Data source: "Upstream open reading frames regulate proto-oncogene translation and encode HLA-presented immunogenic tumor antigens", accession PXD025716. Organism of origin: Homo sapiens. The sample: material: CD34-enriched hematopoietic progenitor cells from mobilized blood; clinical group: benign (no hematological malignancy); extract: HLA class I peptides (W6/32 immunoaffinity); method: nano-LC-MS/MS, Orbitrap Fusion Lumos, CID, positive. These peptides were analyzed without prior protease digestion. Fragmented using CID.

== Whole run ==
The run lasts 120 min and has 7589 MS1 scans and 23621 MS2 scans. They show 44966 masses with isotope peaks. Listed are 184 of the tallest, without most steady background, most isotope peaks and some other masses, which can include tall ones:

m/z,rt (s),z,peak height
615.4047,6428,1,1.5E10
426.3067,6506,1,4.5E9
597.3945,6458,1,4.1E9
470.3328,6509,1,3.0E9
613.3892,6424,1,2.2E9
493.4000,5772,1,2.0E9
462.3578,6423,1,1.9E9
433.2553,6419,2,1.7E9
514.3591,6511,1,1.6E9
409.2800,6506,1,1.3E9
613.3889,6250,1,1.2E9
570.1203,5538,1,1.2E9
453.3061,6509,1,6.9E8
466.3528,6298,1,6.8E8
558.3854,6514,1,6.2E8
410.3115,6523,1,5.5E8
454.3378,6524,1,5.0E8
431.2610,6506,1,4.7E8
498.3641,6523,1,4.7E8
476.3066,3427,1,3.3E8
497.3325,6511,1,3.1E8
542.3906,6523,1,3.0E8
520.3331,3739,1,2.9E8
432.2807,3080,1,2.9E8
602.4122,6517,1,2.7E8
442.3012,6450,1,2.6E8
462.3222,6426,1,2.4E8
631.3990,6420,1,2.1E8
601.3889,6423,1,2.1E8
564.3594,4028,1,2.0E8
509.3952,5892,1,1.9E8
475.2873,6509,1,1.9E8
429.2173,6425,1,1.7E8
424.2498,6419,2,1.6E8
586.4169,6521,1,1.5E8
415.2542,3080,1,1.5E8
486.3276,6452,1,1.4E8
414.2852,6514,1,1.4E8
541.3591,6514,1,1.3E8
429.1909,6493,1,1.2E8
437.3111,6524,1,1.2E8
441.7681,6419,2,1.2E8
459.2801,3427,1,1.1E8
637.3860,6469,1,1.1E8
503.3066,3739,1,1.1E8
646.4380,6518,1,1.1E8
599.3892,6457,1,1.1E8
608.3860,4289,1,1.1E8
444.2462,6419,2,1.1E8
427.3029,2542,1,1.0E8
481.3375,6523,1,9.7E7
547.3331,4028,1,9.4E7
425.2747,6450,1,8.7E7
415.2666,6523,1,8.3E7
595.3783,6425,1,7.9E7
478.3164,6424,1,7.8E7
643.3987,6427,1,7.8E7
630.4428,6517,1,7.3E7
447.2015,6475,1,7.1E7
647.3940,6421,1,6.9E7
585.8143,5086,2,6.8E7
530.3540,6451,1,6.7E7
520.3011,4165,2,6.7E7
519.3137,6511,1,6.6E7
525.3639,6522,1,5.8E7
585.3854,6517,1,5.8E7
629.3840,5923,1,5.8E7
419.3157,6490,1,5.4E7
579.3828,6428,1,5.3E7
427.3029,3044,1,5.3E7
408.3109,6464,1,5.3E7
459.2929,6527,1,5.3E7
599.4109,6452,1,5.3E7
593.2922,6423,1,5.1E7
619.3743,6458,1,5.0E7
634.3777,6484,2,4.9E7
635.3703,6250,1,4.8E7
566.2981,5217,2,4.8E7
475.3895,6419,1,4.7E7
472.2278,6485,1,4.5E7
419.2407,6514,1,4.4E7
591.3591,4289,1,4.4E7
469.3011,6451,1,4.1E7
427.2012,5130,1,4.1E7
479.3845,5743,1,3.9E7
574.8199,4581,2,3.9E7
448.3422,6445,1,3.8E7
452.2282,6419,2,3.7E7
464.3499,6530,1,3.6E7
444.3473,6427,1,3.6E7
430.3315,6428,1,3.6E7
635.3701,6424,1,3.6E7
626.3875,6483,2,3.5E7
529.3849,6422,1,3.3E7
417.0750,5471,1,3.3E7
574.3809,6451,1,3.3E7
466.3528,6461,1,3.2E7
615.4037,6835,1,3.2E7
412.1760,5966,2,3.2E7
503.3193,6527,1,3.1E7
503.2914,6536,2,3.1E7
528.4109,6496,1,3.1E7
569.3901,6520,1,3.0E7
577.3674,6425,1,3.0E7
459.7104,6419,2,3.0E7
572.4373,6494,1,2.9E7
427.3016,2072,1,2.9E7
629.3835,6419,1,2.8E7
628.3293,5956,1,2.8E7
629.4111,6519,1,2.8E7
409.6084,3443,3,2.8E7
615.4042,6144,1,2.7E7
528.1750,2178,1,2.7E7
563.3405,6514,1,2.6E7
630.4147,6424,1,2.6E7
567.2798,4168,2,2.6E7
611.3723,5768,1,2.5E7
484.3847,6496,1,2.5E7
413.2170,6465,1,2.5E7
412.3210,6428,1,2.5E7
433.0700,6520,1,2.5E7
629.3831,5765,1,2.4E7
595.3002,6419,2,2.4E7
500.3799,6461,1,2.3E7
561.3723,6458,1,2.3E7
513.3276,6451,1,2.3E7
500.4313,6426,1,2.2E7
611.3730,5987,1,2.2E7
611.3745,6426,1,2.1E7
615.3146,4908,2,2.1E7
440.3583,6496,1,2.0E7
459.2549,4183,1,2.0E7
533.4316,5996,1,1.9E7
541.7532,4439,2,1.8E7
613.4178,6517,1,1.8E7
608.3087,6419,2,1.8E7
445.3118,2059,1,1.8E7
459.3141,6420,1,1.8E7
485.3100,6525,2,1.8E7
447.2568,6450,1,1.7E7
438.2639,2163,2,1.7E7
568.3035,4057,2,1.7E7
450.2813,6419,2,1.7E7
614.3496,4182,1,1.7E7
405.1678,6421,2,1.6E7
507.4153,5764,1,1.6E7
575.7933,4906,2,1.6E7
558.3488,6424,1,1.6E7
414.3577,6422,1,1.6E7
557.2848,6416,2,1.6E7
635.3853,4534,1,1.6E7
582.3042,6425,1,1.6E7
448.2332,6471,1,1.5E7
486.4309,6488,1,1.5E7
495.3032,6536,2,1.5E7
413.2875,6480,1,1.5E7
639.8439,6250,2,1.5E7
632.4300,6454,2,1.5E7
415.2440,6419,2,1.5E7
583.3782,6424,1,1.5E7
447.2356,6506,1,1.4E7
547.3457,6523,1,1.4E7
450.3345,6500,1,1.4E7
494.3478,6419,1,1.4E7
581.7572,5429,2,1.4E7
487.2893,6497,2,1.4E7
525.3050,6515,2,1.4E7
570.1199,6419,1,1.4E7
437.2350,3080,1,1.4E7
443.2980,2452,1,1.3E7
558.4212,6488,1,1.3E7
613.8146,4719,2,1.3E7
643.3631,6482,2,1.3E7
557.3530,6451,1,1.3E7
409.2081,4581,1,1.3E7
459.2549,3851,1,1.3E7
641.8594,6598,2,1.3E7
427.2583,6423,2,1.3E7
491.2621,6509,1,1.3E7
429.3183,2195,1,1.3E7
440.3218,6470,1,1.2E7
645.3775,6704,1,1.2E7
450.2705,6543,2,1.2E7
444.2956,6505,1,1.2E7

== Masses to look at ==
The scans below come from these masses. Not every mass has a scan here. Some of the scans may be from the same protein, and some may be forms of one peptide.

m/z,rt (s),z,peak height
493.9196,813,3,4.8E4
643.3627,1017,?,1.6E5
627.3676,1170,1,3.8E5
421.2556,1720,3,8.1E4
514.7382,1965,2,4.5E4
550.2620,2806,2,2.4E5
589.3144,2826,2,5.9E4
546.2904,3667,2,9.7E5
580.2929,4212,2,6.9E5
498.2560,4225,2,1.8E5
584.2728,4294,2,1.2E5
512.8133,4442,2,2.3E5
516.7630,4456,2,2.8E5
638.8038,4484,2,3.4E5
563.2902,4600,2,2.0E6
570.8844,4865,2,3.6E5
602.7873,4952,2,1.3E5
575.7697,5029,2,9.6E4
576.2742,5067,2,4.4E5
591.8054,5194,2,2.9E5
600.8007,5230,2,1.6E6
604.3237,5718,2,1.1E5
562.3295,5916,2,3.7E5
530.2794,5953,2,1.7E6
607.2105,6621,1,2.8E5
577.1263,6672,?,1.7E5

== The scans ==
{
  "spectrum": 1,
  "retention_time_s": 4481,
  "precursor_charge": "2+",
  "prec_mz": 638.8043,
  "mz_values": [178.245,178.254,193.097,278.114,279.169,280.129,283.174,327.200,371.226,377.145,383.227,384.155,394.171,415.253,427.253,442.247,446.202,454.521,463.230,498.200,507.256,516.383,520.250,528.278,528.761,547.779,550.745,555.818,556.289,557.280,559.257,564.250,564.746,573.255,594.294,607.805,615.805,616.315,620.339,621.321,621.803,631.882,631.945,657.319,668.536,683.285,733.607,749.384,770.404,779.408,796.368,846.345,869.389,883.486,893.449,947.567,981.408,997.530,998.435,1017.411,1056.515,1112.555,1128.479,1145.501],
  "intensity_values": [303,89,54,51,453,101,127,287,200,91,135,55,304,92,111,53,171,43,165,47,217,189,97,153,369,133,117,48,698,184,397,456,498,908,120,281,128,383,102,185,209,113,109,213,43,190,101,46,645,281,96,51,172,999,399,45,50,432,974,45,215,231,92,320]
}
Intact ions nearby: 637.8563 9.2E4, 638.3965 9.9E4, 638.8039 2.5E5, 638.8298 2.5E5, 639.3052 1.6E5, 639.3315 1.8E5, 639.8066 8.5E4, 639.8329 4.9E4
Best candidate: GYYNGKWEFL
Probability: 0.99
Protein: ADP-ribosylhydrolase ARH1 (ADPRH, P54922)
Fragment annotation: [(279.169, "y2"), (594.294, "y4"), (779.408, "y6"), (893.449, "y7"), (1056.515, "y8"), (528.761, "y8^2+"), (384.155, "b3"), (498.200, "b4"), (869.389, "b7"), (998.435, "b8"), (1145.501, "b9"), (573.255, "b9^2+"), (520.250, "y8-17^2+"), (981.408, "b8-17"), (1128.479, "b9-17"), (564.250, "b9-18^2+"), (564.746, "b9-17^2+"), (193.097, "a2"), (463.230, "int. YNGK")]
Looks chimeric with: REIEELLNNF, charge 2, m/z 638.83; its peaks: y2 280.129, y3 394.171, y4 507.256, b4 528.278, y5 620.339, b5 657.319, y6 749.384, b6 770.404, b7 883.486, b8 997.530

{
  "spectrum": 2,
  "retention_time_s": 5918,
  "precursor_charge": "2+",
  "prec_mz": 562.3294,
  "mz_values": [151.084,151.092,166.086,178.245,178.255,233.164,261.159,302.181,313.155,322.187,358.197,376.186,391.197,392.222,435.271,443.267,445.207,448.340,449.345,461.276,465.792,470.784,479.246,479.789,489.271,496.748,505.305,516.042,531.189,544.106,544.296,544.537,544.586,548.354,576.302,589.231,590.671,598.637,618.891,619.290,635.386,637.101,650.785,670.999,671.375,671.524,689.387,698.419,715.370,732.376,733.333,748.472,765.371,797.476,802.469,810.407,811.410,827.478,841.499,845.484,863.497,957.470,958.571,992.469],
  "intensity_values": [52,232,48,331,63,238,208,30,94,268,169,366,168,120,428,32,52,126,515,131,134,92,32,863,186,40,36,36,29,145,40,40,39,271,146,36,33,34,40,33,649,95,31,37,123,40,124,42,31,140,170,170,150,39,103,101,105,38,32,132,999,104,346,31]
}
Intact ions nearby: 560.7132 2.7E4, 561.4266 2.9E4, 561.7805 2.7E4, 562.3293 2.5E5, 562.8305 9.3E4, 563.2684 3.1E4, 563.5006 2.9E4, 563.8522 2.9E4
Best candidate: FLDLSIIRF
Probability: 0.99
Protein: Zinc finger MYM-type protein 1 (ZMYM1, Q5SVZ6)
Fragment annotation: [(166.086, "y1"), (322.187, "y2"), (435.271, "y3"), (548.354, "y4"), (635.386, "y5"), (748.472, "y6"), (863.497, "y7"), (261.159, "b2"), (376.186, "b3"), (489.271, "b4"), (576.302, "b5"), (689.387, "b6"), (802.469, "b7"), (958.571, "b8"), (479.789, "b8^2+"), (845.484, "y7-18"), (671.375, "b6-18"), (470.784, "b8-18^2+"), (233.164, "a2"), (461.276, "a4")]

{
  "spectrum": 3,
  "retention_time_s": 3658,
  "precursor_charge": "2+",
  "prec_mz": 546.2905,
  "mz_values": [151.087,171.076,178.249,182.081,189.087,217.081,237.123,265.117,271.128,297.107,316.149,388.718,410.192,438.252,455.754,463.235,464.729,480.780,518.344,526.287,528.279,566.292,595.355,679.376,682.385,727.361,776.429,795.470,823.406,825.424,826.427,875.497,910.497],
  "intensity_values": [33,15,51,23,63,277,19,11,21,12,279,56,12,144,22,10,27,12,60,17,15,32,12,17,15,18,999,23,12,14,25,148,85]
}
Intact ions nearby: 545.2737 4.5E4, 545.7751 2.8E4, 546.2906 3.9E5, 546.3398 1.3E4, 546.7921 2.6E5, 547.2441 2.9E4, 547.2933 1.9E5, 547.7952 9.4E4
Best candidate: SEVPIRLDY
Probability: 0.99
Protein: Autophagy-related protein 2 homolog B (ATG2B, Q96BY7)
Fragment annotation: [(182.081, "y1"), (297.107, "y2"), (410.192, "y3"), (566.292, "y4"), (679.376, "y5"), (776.429, "y6"), (388.718, "y6^2+"), (875.497, "y7"), (438.252, "y7^2+"), (217.081, "b2"), (316.149, "b3"), (526.287, "b5"), (682.385, "b6"), (795.470, "b7"), (910.497, "b8"), (455.754, "b8^2+"), (189.087, "a2"), (595.355, "int. PIRLD")]

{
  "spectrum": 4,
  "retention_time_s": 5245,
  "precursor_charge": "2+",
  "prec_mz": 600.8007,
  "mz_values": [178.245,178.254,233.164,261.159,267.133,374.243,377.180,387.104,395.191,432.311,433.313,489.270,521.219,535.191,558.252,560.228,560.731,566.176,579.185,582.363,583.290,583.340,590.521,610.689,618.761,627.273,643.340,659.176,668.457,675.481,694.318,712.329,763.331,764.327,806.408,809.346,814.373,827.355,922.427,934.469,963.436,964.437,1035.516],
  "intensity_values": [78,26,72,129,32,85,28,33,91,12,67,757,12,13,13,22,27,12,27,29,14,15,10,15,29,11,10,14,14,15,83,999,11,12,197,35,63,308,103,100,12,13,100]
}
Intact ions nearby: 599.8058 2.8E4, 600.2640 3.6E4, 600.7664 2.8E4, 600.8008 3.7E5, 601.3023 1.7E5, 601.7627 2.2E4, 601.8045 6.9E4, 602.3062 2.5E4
Best candidate: IFIDPGYQTF
Probability: 0.99
Protein: Zinc finger MYM-type protein 2 (ZMYM2, Q9UBW7)
Fragment annotation: [(267.133, "y2"), (395.191, "y3"), (558.252, "y4"), (712.329, "y6"), (827.355, "y7"), (261.159, "b2"), (374.243, "b3"), (489.270, "b4"), (643.340, "b6"), (806.408, "b7"), (934.469, "b8"), (1035.516, "b9"), (377.180, "y3-18"), (694.318, "y6-18"), (809.346, "y7-18"), (922.427, "y8-18"), (233.164, "a2")]

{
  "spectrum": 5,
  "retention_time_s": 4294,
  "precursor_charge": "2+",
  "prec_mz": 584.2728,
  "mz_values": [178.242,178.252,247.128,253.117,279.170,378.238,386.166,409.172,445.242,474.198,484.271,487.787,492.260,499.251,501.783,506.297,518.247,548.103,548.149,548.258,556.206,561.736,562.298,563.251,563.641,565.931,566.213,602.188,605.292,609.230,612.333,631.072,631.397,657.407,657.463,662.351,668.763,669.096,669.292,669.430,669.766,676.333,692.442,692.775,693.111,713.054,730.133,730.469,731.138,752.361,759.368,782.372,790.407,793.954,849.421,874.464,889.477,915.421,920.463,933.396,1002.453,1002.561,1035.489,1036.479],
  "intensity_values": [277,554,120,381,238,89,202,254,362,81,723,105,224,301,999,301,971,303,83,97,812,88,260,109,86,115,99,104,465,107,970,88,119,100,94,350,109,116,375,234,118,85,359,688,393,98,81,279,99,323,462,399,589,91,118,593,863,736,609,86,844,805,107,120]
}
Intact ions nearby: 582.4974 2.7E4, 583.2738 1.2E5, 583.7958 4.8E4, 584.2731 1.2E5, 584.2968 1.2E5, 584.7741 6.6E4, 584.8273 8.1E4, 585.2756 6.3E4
Best candidate: GEAQLLM[Oxidation]NEF
Probability: 0.99
Protein: Peptidyl-prolyl cis-trans isomerase FKBP5 (FKBP5, Q13451)
Fragment annotation: [(409.172, "y3"), (556.206, "y4"), (669.292, "y5"), (782.372, "y6"), (386.166, "b4"), (499.251, "b5"), (612.333, "b6"), (759.368, "b7"), (1002.453, "b9"), (605.292, "y5-64")]
Looks chimeric with: KYQELQVLF, charge 2, m/z 584.32; its peaks: y2 279.170, y3 378.238, y4 506.297, b5 662.351, b6 790.407, b7 889.477, b8 1002.561

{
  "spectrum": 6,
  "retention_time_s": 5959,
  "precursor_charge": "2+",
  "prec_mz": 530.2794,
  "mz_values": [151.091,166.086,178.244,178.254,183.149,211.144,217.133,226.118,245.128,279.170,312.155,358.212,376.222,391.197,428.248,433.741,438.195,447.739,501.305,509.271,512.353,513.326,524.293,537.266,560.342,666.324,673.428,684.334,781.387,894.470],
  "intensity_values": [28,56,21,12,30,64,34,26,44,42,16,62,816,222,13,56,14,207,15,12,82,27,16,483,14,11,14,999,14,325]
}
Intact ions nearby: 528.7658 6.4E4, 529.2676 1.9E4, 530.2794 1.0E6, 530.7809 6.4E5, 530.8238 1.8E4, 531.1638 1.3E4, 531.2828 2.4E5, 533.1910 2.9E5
Best candidate: PQPDVFPLF
Probability: 0.99
Protein: Protein AATF (AATF, Q9NY61)
Fragment annotation: [(166.086, "y1"), (279.170, "y2"), (376.222, "y3"), (226.118, "b2"), (438.195, "b4"), (537.266, "b5"), (684.334, "b6"), (781.387, "b7"), (894.470, "b8"), (358.212, "y3-18"), (666.324, "b6-18"), (509.271, "a5"), (183.149, "int. PL-28"), (211.144, "int. PL"), (217.133, "int. FP-28"), (245.128, "int. FP"), (312.155, "int. PDV")]

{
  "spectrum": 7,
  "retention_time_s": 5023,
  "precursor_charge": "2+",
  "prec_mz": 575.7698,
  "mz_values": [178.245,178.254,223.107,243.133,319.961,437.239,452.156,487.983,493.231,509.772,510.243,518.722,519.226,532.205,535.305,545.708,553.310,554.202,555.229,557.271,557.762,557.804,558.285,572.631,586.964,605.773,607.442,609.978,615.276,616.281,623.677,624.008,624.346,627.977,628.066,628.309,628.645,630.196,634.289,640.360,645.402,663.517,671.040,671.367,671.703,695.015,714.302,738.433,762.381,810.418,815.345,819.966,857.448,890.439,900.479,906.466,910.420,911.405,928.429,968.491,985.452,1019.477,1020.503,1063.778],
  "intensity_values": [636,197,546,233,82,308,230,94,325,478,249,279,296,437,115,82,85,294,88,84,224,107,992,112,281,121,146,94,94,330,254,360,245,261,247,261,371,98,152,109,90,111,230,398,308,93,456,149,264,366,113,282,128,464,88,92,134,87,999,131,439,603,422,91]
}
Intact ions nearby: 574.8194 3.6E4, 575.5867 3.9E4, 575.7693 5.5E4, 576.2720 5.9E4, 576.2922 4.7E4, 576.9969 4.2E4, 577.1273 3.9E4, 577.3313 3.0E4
Best candidate: NEHFWTLGF
Probability: 0.99
Protein: Zinc transporter 6 (SLC30A6, Q6NXT4)
Fragment annotation: [(223.107, "y2"), (437.239, "y4"), (714.302, "b5"), (815.345, "b6"), (928.429, "b7"), (985.452, "b8"), (493.231, "b8^2+"), (910.420, "b7-18"), (911.405, "b7-17")]

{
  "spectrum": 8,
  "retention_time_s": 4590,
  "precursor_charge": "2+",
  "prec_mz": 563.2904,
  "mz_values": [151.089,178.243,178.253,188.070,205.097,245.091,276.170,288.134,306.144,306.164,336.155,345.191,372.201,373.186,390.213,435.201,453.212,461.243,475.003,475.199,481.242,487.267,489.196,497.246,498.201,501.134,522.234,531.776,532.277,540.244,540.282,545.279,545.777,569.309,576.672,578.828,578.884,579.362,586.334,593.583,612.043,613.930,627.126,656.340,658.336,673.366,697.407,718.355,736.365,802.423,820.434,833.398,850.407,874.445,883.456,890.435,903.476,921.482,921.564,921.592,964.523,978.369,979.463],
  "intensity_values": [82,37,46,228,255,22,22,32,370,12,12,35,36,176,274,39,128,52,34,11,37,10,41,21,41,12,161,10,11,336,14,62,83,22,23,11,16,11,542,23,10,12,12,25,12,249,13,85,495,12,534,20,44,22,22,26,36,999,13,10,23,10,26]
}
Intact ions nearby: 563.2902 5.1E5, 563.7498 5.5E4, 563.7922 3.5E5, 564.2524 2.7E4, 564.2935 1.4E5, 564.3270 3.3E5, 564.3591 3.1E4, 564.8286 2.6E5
Best candidate: KFNPVSFTW
Probability: 0.99
Protein: Kelch domain-containing protein 3 (KLHDC3, Q9BQ90)
Fragment annotation: [(205.097, "y1"), (306.144, "y2"), (453.212, "y3"), (540.244, "y4"), (736.365, "y6"), (850.407, "y7"), (276.170, "b2"), (390.213, "b3"), (487.267, "b4"), (586.334, "b5"), (673.366, "b6"), (820.434, "b7"), (921.482, "b8"), (461.243, "b8^2+"), (288.134, "y2-18"), (435.201, "y3-18"), (522.234, "y4-18"), (718.355, "y6-18"), (979.463, "y8-18"), (372.201, "b3-18"), (373.186, "b3-17"), (569.309, "b5-17"), (656.340, "b6-17"), (802.423, "b7-18"), (903.476, "b8-18"), (336.155, "int. SFT"), (532.277, "int. PVSFT")]

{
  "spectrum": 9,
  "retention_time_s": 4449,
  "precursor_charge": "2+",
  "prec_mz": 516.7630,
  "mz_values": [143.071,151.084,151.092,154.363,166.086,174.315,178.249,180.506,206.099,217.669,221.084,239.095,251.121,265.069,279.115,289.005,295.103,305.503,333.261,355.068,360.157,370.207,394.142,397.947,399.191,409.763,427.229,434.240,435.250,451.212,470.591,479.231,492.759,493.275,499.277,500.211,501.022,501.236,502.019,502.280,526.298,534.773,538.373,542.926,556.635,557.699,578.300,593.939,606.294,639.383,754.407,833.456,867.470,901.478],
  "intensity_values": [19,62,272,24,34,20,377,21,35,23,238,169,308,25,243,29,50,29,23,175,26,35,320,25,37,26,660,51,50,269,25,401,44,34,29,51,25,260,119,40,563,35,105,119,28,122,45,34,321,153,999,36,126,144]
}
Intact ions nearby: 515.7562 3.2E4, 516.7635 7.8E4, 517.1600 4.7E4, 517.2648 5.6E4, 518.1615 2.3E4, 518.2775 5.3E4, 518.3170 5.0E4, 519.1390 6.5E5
Best candidate: MFDIVGTHL
Probability: 0.99
Protein: Death effector domain-containing protein (DEDD, O75618)
Fragment annotation: [(370.207, "y3"), (427.229, "y4"), (526.298, "y5"), (639.383, "y6"), (754.407, "y7"), (901.478, "y8"), (279.115, "b2"), (394.142, "b3"), (606.294, "b5"), (451.212, "b8^2+"), (251.121, "a2"), (578.300, "a5")]

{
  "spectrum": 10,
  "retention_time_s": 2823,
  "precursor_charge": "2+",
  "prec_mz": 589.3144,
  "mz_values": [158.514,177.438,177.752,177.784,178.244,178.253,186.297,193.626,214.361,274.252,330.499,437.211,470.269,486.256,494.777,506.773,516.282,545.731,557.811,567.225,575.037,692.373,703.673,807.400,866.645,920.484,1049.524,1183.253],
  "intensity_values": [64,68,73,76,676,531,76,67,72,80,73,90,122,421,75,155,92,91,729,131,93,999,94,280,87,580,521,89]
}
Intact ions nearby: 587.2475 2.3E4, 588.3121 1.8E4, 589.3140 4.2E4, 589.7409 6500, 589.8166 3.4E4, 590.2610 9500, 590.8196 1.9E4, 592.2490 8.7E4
Best candidate: KELDGVVRDF
Probability: 0.99
Protein: Zinc finger MYM-type protein 2 (ZMYM2, Q9UBW7)
Fragment annotation: [(437.211, "y3"), (692.373, "y6"), (807.400, "y7"), (920.484, "y8"), (1049.524, "y9"), (486.256, "b4"), (506.773, "b9^2+"), (470.269, "int. VVRD")]

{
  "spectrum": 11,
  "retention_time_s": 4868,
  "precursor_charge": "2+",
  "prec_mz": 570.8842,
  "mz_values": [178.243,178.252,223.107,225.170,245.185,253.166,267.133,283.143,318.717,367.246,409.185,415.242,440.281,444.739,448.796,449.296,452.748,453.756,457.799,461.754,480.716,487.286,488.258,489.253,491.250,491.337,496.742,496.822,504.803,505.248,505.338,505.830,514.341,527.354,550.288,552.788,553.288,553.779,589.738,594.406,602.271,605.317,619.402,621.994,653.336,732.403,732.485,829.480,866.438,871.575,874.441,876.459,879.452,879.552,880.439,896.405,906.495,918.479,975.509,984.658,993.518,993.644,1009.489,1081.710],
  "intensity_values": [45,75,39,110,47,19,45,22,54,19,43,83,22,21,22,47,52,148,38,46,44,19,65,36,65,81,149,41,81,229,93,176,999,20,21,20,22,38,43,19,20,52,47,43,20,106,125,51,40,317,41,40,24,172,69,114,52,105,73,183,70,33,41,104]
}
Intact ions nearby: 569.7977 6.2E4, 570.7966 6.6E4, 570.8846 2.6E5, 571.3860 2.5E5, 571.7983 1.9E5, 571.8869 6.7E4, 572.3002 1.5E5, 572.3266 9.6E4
Best candidate: unidentified

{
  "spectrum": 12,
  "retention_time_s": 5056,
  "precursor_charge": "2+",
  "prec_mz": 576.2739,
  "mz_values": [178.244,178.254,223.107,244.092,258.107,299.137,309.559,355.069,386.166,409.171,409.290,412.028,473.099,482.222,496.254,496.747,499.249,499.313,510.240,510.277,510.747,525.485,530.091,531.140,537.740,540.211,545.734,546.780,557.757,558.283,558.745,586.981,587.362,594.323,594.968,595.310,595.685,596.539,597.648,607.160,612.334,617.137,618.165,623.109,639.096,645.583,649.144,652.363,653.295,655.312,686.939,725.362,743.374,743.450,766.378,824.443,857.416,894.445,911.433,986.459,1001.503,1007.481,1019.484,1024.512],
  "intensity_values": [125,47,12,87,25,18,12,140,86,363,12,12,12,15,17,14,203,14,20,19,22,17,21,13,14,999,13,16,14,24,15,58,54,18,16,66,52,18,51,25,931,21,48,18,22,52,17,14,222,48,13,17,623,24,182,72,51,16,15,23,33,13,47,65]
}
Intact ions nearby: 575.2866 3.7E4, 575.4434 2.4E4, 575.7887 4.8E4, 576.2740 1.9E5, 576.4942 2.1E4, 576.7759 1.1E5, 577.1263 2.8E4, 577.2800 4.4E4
Compared with scan 5, the neutral mass is about 16.00 Da lighter. Shared peaks include that scan's b4, b5, b6 and y3. Moved by the same mass: scan 5's b7 to 743.374, b9 to 986.459, y4 to 540.211, y5 to 653.295, y6 to 766.378.
Best candidate: GEAQLLMNEF
Probability: 0.99
Protein: Peptidyl-prolyl cis-trans isomerase FKBP5 (FKBP5, Q13451)
Fragment annotation: [(409.171, "y3"), (540.211, "y4"), (653.295, "y5"), (766.378, "y6"), (894.445, "y7"), (258.107, "b3"), (386.166, "b4"), (499.249, "b5"), (612.334, "b6"), (743.374, "b7"), (857.416, "b8"), (986.459, "b9"), (482.222, "b5-17"), (594.323, "b6-18"), (595.310, "b6-17"), (725.362, "b7-18"), (244.092, "int. NE")]

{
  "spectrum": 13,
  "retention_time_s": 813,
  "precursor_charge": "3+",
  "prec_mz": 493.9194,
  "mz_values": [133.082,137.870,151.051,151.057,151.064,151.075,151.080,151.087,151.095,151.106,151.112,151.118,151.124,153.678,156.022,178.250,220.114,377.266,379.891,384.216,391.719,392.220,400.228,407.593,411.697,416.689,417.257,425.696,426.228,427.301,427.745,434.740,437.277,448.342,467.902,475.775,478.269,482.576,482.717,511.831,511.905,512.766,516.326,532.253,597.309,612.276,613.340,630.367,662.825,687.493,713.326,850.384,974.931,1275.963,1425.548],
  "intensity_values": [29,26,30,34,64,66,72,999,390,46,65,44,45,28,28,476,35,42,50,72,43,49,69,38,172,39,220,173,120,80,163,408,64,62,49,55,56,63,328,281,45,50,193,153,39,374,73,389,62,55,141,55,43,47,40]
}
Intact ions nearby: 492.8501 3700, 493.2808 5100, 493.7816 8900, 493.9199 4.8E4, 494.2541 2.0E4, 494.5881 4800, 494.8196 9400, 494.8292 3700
Best candidate: RYYETHNVKNR
Probability: 0.99
Protein: Nucleolar GTP-binding protein 2 (GNL2, Q13823)
Fragment annotation: [(417.257, "y3"), (516.326, "y4"), (630.367, "y5"), (384.216, "y6^2+"), (434.740, "y7^2+"), (612.276, "b4"), (713.326, "b5"), (850.384, "b6"), (425.696, "b6^2+"), (482.717, "b7^2+"), (532.253, "b8^2+"), (400.228, "y3-17"), (613.340, "y5-17"), (426.228, "y7-17^2+"), (416.689, "b6-18^2+")]

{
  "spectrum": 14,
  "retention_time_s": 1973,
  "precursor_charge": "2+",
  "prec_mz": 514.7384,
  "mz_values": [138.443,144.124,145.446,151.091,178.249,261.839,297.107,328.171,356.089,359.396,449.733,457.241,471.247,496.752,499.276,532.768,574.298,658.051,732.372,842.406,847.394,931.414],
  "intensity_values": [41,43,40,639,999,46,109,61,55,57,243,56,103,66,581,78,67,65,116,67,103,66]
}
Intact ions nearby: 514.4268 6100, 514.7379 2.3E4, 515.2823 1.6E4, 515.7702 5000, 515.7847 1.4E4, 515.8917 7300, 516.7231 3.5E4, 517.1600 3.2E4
Best candidate: GEAKAFQDY
Probability: 0.90
Protein: Single-stranded DNA-binding protein 4 (SSBP4, Q9BWG4)
Fragment annotation: [(297.107, "y2"), (842.406, "y7"), (457.241, "b5"), (732.372, "b7"), (847.394, "b8")]

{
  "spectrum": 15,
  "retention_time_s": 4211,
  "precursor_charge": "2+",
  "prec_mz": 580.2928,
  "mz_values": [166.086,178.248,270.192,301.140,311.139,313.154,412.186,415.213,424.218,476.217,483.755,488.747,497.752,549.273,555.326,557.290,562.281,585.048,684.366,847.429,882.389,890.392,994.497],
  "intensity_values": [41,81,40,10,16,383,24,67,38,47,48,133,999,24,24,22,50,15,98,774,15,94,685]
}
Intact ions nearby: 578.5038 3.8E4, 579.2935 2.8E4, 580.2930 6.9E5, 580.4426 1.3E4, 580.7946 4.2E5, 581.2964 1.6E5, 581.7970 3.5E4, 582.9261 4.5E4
Best candidate: RLPSETYFF
Probability: 0.98
Protein: Zinc finger BED domain-containing protein 6 (ZBED6, P86452)
Fragment annotation: [(166.086, "y1"), (313.154, "y2"), (476.217, "y3"), (890.392, "y7"), (270.192, "b2"), (684.366, "b6"), (847.429, "b7"), (424.218, "b7^2+"), (994.497, "b8"), (497.752, "b8^2+"), (415.213, "b7-18^2+"), (488.747, "b8-18^2+"), (311.139, "int. YF"), (412.186, "int. TYF")]

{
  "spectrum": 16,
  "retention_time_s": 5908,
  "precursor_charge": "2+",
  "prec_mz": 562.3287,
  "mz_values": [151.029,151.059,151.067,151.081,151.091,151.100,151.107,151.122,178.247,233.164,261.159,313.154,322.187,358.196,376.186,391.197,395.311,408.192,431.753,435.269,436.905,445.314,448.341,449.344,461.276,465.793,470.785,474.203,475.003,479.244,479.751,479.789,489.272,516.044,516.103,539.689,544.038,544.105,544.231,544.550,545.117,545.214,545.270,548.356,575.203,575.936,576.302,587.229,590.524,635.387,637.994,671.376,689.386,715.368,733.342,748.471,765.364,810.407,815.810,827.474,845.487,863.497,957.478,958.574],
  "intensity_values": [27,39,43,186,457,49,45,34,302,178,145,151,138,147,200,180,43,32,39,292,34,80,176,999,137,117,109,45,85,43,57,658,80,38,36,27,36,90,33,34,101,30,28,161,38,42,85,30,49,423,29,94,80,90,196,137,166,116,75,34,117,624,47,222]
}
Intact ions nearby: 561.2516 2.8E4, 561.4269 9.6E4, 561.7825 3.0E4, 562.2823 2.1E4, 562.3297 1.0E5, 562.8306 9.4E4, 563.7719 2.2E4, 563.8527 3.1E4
Same precursor as scan 2 and at about the same time. Shared peaks include that scan's b8, b8^2+, y2, y3, y4, y5, y6 and y7.
Best candidate: FLDLSIIRF
Probability: 0.99
Protein: Zinc finger MYM-type protein 1 (ZMYM1, Q5SVZ6)
Fragment annotation: [(322.187, "y2"), (435.269, "y3"), (548.356, "y4"), (635.387, "y5"), (748.471, "y6"), (863.497, "y7"), (261.159, "b2"), (376.186, "b3"), (489.272, "b4"), (576.302, "b5"), (689.386, "b6"), (958.574, "b8"), (479.789, "b8^2+"), (845.487, "y7-18"), (671.376, "b6-18"), (470.785, "b8-18^2+"), (233.164, "a2"), (461.276, "a4")]

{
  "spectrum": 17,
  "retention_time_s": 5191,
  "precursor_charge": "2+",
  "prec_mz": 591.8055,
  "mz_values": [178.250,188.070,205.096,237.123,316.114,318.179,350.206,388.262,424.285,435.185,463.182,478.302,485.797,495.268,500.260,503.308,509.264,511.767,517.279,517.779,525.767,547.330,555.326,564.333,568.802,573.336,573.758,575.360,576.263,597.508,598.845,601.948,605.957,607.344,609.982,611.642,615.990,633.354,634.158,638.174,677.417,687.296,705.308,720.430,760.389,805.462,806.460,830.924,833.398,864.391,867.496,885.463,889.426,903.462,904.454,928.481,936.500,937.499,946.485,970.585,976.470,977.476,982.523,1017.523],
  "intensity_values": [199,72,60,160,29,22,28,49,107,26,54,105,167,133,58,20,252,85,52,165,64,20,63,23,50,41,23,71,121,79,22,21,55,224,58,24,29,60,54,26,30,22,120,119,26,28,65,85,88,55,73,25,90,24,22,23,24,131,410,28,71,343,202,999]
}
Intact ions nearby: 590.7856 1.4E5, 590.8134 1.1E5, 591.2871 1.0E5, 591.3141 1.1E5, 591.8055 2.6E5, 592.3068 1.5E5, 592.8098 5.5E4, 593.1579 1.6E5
Best candidate: AEDFLEKLAF
Probability: 0.99
Protein: Nucleolar GTP-binding protein 2 (GNL2, Q13823)
Fragment annotation: [(237.123, "y2"), (350.206, "y3"), (478.302, "y4"), (607.344, "y5"), (720.430, "y6"), (867.496, "y7"), (982.523, "y8"), (316.114, "b3"), (463.182, "b4"), (576.263, "b5"), (705.308, "b6"), (833.398, "b7"), (946.485, "b8"), (1017.523, "b9"), (509.264, "b9^2+"), (687.296, "b6-18"), (928.481, "b8-18"), (500.260, "b9-18^2+"), (435.185, "a4")]

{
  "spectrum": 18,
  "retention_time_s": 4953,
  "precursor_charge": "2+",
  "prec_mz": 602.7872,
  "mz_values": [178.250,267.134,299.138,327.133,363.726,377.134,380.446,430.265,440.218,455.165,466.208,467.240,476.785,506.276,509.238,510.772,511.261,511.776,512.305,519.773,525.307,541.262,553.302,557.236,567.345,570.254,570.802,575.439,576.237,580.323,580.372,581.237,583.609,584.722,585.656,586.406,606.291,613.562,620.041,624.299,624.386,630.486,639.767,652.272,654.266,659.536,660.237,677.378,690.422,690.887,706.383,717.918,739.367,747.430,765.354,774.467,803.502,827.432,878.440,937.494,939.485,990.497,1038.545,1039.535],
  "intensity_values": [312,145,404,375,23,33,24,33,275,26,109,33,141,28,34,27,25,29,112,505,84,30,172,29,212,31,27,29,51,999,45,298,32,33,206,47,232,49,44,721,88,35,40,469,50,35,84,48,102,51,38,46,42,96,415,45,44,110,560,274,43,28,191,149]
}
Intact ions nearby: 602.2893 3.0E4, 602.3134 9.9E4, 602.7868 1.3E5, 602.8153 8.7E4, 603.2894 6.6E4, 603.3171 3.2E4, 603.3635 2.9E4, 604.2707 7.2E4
Best candidate: YYLLADYHF
Probability: 0.99
Protein: Calcineurin-binding protein cabin-1 (CABIN1, Q9Y6J0)
Fragment annotation: [(466.208, "y3"), (581.237, "y4"), (652.272, "y5"), (765.354, "y6"), (878.440, "y7"), (327.133, "b2"), (440.218, "b3"), (553.302, "b4"), (739.367, "b6"), (299.138, "a2"), (525.307, "a4")]
Looks chimeric with: RYFLPPYTF, charge 2, m/z 602.31; its peaks: y2 267.134, b3 467.240, b4 580.323, y5 624.299, b5 677.378, b7 937.494, b8 1038.545

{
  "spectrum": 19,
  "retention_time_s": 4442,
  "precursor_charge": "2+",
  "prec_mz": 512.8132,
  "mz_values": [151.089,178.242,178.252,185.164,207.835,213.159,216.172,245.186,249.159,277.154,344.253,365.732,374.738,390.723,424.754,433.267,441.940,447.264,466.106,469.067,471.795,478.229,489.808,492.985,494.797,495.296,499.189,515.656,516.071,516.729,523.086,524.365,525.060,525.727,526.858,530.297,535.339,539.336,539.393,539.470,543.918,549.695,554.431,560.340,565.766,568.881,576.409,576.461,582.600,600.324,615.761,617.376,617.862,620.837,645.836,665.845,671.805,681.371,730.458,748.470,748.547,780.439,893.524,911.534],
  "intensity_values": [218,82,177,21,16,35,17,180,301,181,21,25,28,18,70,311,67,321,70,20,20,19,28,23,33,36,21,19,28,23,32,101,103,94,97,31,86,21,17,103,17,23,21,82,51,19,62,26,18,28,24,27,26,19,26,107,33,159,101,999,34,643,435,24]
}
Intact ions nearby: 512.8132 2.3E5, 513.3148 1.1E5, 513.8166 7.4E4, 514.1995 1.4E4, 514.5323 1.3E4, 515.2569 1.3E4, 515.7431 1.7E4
Best candidate: IYPHGLVLL
Probability: 0.99
Protein: Spermine synthase (SMS, P52788)
Fragment annotation: [(245.186, "y2"), (344.253, "y3"), (748.470, "y7"), (374.738, "y7^2+"), (911.534, "y8"), (277.154, "b2"), (681.371, "b6"), (780.439, "b7"), (390.723, "b7^2+"), (893.524, "b8"), (447.264, "b8^2+"), (249.159, "a2"), (185.164, "int. LV-28"), (213.159, "int. LV"), (617.376, "int. PHGLVL")]

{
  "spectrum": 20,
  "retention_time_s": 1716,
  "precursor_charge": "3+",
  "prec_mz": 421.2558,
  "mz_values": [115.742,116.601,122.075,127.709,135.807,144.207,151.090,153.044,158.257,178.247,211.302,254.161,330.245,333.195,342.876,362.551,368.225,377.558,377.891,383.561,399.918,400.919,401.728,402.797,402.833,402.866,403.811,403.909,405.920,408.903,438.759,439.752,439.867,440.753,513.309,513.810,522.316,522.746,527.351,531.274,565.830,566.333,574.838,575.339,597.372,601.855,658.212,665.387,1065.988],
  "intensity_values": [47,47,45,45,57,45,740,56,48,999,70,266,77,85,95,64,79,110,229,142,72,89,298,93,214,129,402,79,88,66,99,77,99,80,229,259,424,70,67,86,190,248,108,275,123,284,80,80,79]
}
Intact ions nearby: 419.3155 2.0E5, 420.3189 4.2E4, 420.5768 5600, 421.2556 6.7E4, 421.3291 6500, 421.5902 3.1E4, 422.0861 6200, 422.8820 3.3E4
Best candidate: RPKPWHKLSL
Probability: 0.99
Protein: Homeobox protein cut-like 1 (CUX1, P39880) (or a close relative)
Fragment annotation: [(597.372, "y5"), (440.753, "y7^2+"), (254.161, "b2"), (665.387, "b5"), (333.195, "b5^2+"), (401.728, "b6^2+"), (522.316, "b8^2+"), (565.830, "b9^2+"), (513.309, "b8-18^2+"), (513.810, "b8-17^2+"), (566.333, "b9^2+ 13C")]

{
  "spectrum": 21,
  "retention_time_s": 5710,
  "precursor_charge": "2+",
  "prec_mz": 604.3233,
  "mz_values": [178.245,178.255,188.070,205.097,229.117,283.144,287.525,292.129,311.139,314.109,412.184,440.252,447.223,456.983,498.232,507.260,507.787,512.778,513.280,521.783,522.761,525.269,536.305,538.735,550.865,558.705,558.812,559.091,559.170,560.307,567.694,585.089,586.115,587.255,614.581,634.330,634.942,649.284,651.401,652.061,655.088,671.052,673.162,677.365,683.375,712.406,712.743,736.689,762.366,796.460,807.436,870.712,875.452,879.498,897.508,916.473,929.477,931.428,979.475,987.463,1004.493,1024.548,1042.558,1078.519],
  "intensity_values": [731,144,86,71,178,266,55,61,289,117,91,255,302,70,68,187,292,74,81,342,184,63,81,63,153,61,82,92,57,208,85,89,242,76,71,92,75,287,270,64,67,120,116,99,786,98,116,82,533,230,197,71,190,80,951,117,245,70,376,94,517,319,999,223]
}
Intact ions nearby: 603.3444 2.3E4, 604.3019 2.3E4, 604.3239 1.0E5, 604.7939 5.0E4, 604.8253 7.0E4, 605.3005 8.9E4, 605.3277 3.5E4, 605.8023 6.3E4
Best candidate: FYTIFKELF
Probability: 0.99
Protein: Mitochondrial import inner membrane translocase subunit Tim21 (TIMM21, Q9BVV7)
Fragment annotation: [(536.305, "y4"), (683.375, "y5"), (796.460, "y6"), (897.508, "y7"), (311.139, "b2"), (412.184, "b3"), (525.269, "b4"), (929.477, "b7"), (1042.558, "b8"), (521.783, "b8^2+"), (879.498, "y7-18"), (440.252, "y7-18^2+"), (507.260, "b4-18"), (1024.548, "b8-18"), (512.778, "b8-18^2+"), (283.144, "a2"), (513.280, "b8-18^2+ 13C")]

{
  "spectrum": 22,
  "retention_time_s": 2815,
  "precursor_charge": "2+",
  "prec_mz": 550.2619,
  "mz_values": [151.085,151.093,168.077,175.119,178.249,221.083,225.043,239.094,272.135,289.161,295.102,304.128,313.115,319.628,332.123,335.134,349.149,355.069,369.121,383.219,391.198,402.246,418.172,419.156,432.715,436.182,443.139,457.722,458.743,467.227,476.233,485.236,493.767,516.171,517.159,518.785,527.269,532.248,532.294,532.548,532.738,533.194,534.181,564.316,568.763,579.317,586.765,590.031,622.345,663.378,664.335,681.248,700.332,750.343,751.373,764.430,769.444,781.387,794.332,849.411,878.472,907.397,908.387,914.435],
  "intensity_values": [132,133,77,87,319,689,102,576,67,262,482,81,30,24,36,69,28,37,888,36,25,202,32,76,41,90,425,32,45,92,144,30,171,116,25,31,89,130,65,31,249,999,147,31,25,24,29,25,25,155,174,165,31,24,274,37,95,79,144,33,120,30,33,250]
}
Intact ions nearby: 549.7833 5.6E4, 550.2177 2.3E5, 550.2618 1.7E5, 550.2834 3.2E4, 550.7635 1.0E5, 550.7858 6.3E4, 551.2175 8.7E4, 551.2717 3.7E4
Best candidate: QGYSDFINR
Probability: 0.99
Protein: ATP-dependent RNA helicase DDX1 (DDX1, Q92499)
Fragment annotation: [(175.119, "y1"), (289.161, "y2"), (402.246, "y3"), (664.335, "y5"), (751.373, "y6"), (914.435, "y7"), (457.722, "y7^2+"), (349.149, "b3"), (436.182, "b4"), (272.135, "y2-17"), (168.077, "b2-18"), (332.123, "b3-17"), (418.172, "b4-18"), (419.156, "b4-17"), (533.194, "b5-18"), (534.181, "b5-17"), (681.248, "b6-17"), (794.332, "b7-17"), (907.397, "b8-18"), (908.387, "b8-17")]

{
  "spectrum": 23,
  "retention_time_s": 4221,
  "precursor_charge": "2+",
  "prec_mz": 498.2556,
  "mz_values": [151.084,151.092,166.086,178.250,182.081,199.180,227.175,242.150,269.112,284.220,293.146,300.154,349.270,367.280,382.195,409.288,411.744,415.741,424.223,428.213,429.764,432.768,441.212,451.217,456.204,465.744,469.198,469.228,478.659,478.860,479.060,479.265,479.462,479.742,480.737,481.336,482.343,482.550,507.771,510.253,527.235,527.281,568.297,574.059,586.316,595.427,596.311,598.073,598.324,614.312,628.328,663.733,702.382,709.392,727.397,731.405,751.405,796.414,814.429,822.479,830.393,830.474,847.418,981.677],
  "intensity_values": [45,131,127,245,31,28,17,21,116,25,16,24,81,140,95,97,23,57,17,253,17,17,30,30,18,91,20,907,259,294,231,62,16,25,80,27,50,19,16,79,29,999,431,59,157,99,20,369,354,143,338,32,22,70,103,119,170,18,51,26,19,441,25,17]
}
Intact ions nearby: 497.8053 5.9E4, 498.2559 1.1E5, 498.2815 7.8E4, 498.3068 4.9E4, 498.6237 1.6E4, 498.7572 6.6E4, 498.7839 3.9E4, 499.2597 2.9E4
Best candidate: GELQVSLSY
Probability: 0.99
Protein: Synaptotagmin-11 (SYT11, Q9BT88)
Fragment annotation: [(182.081, "y1"), (269.112, "y2"), (382.195, "y3"), (469.228, "y4"), (568.297, "y5"), (300.154, "b3"), (428.213, "b4"), (527.281, "b5"), (614.312, "b6"), (727.397, "b7"), (814.429, "b8"), (451.217, "y4-18"), (510.253, "b5-17"), (709.392, "b7-18"), (796.414, "b8-18"), (586.316, "a6"), (242.150, "int. LQ")]

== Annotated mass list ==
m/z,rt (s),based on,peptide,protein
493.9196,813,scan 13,RYYETHNVKNR,GNL2
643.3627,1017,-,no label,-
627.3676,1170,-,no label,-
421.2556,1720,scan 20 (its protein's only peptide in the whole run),RPKPWHKLSL,CUX1 (or a close relative) (rests on one peptide)
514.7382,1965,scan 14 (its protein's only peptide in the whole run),GEAKAFQDY,SSBP4 (rests on one peptide)
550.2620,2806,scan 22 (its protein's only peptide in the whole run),QGYSDFINR,DDX1 (rests on one peptide)
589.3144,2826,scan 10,KELDGVVRDF,ZMYM2
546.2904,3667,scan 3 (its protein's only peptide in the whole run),SEVPIRLDY,ATG2B (rests on one peptide)
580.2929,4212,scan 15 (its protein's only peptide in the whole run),RLPSETYFF,ZBED6 (rests on one peptide)
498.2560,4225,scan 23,GELQVSLSY,SYT11
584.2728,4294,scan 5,GEAQLLM[Oxidation]NEF,FKBP5
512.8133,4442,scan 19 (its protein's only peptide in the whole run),IYPHGLVLL,SMS (rests on one peptide)
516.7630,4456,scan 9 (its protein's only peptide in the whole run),MFDIVGTHL,DEDD (rests on one peptide)
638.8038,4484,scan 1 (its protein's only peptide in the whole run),GYYNGKWEFL,ADPRH (rests on one peptide)
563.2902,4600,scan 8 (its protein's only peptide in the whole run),KFNPVSFTW,KLHDC3 (rests on one peptide)
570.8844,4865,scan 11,no label,-
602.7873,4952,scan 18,YYLLADYHF,CABIN1
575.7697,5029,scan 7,NEHFWTLGF,SLC30A6
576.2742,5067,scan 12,GEAQLLMNEF,FKBP5
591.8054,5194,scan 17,AEDFLEKLAF,GNL2
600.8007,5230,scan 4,IFIDPGYQTF,ZMYM2
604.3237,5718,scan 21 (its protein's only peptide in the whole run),FYTIFKELF,TIMM21 (rests on one peptide)
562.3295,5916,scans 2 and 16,FLDLSIIRF,ZMYM1
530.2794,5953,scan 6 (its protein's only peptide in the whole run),PQPDVFPLF,AATF (rests on one peptide)
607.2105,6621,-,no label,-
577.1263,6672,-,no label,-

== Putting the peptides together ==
- Scans 4 and 10: 2 peptides of Zinc finger MYM-type protein 2 (ZMYM2, Q9UBW7). These scans cover residues 740-749 and 1162-1171 of its 1377 residues.
- Scans 13 and 17: 2 peptides of Nucleolar GTP-binding protein 2 (GNL2, Q13823). These scans cover residues 418-427 and 697-707 of its 731 residues.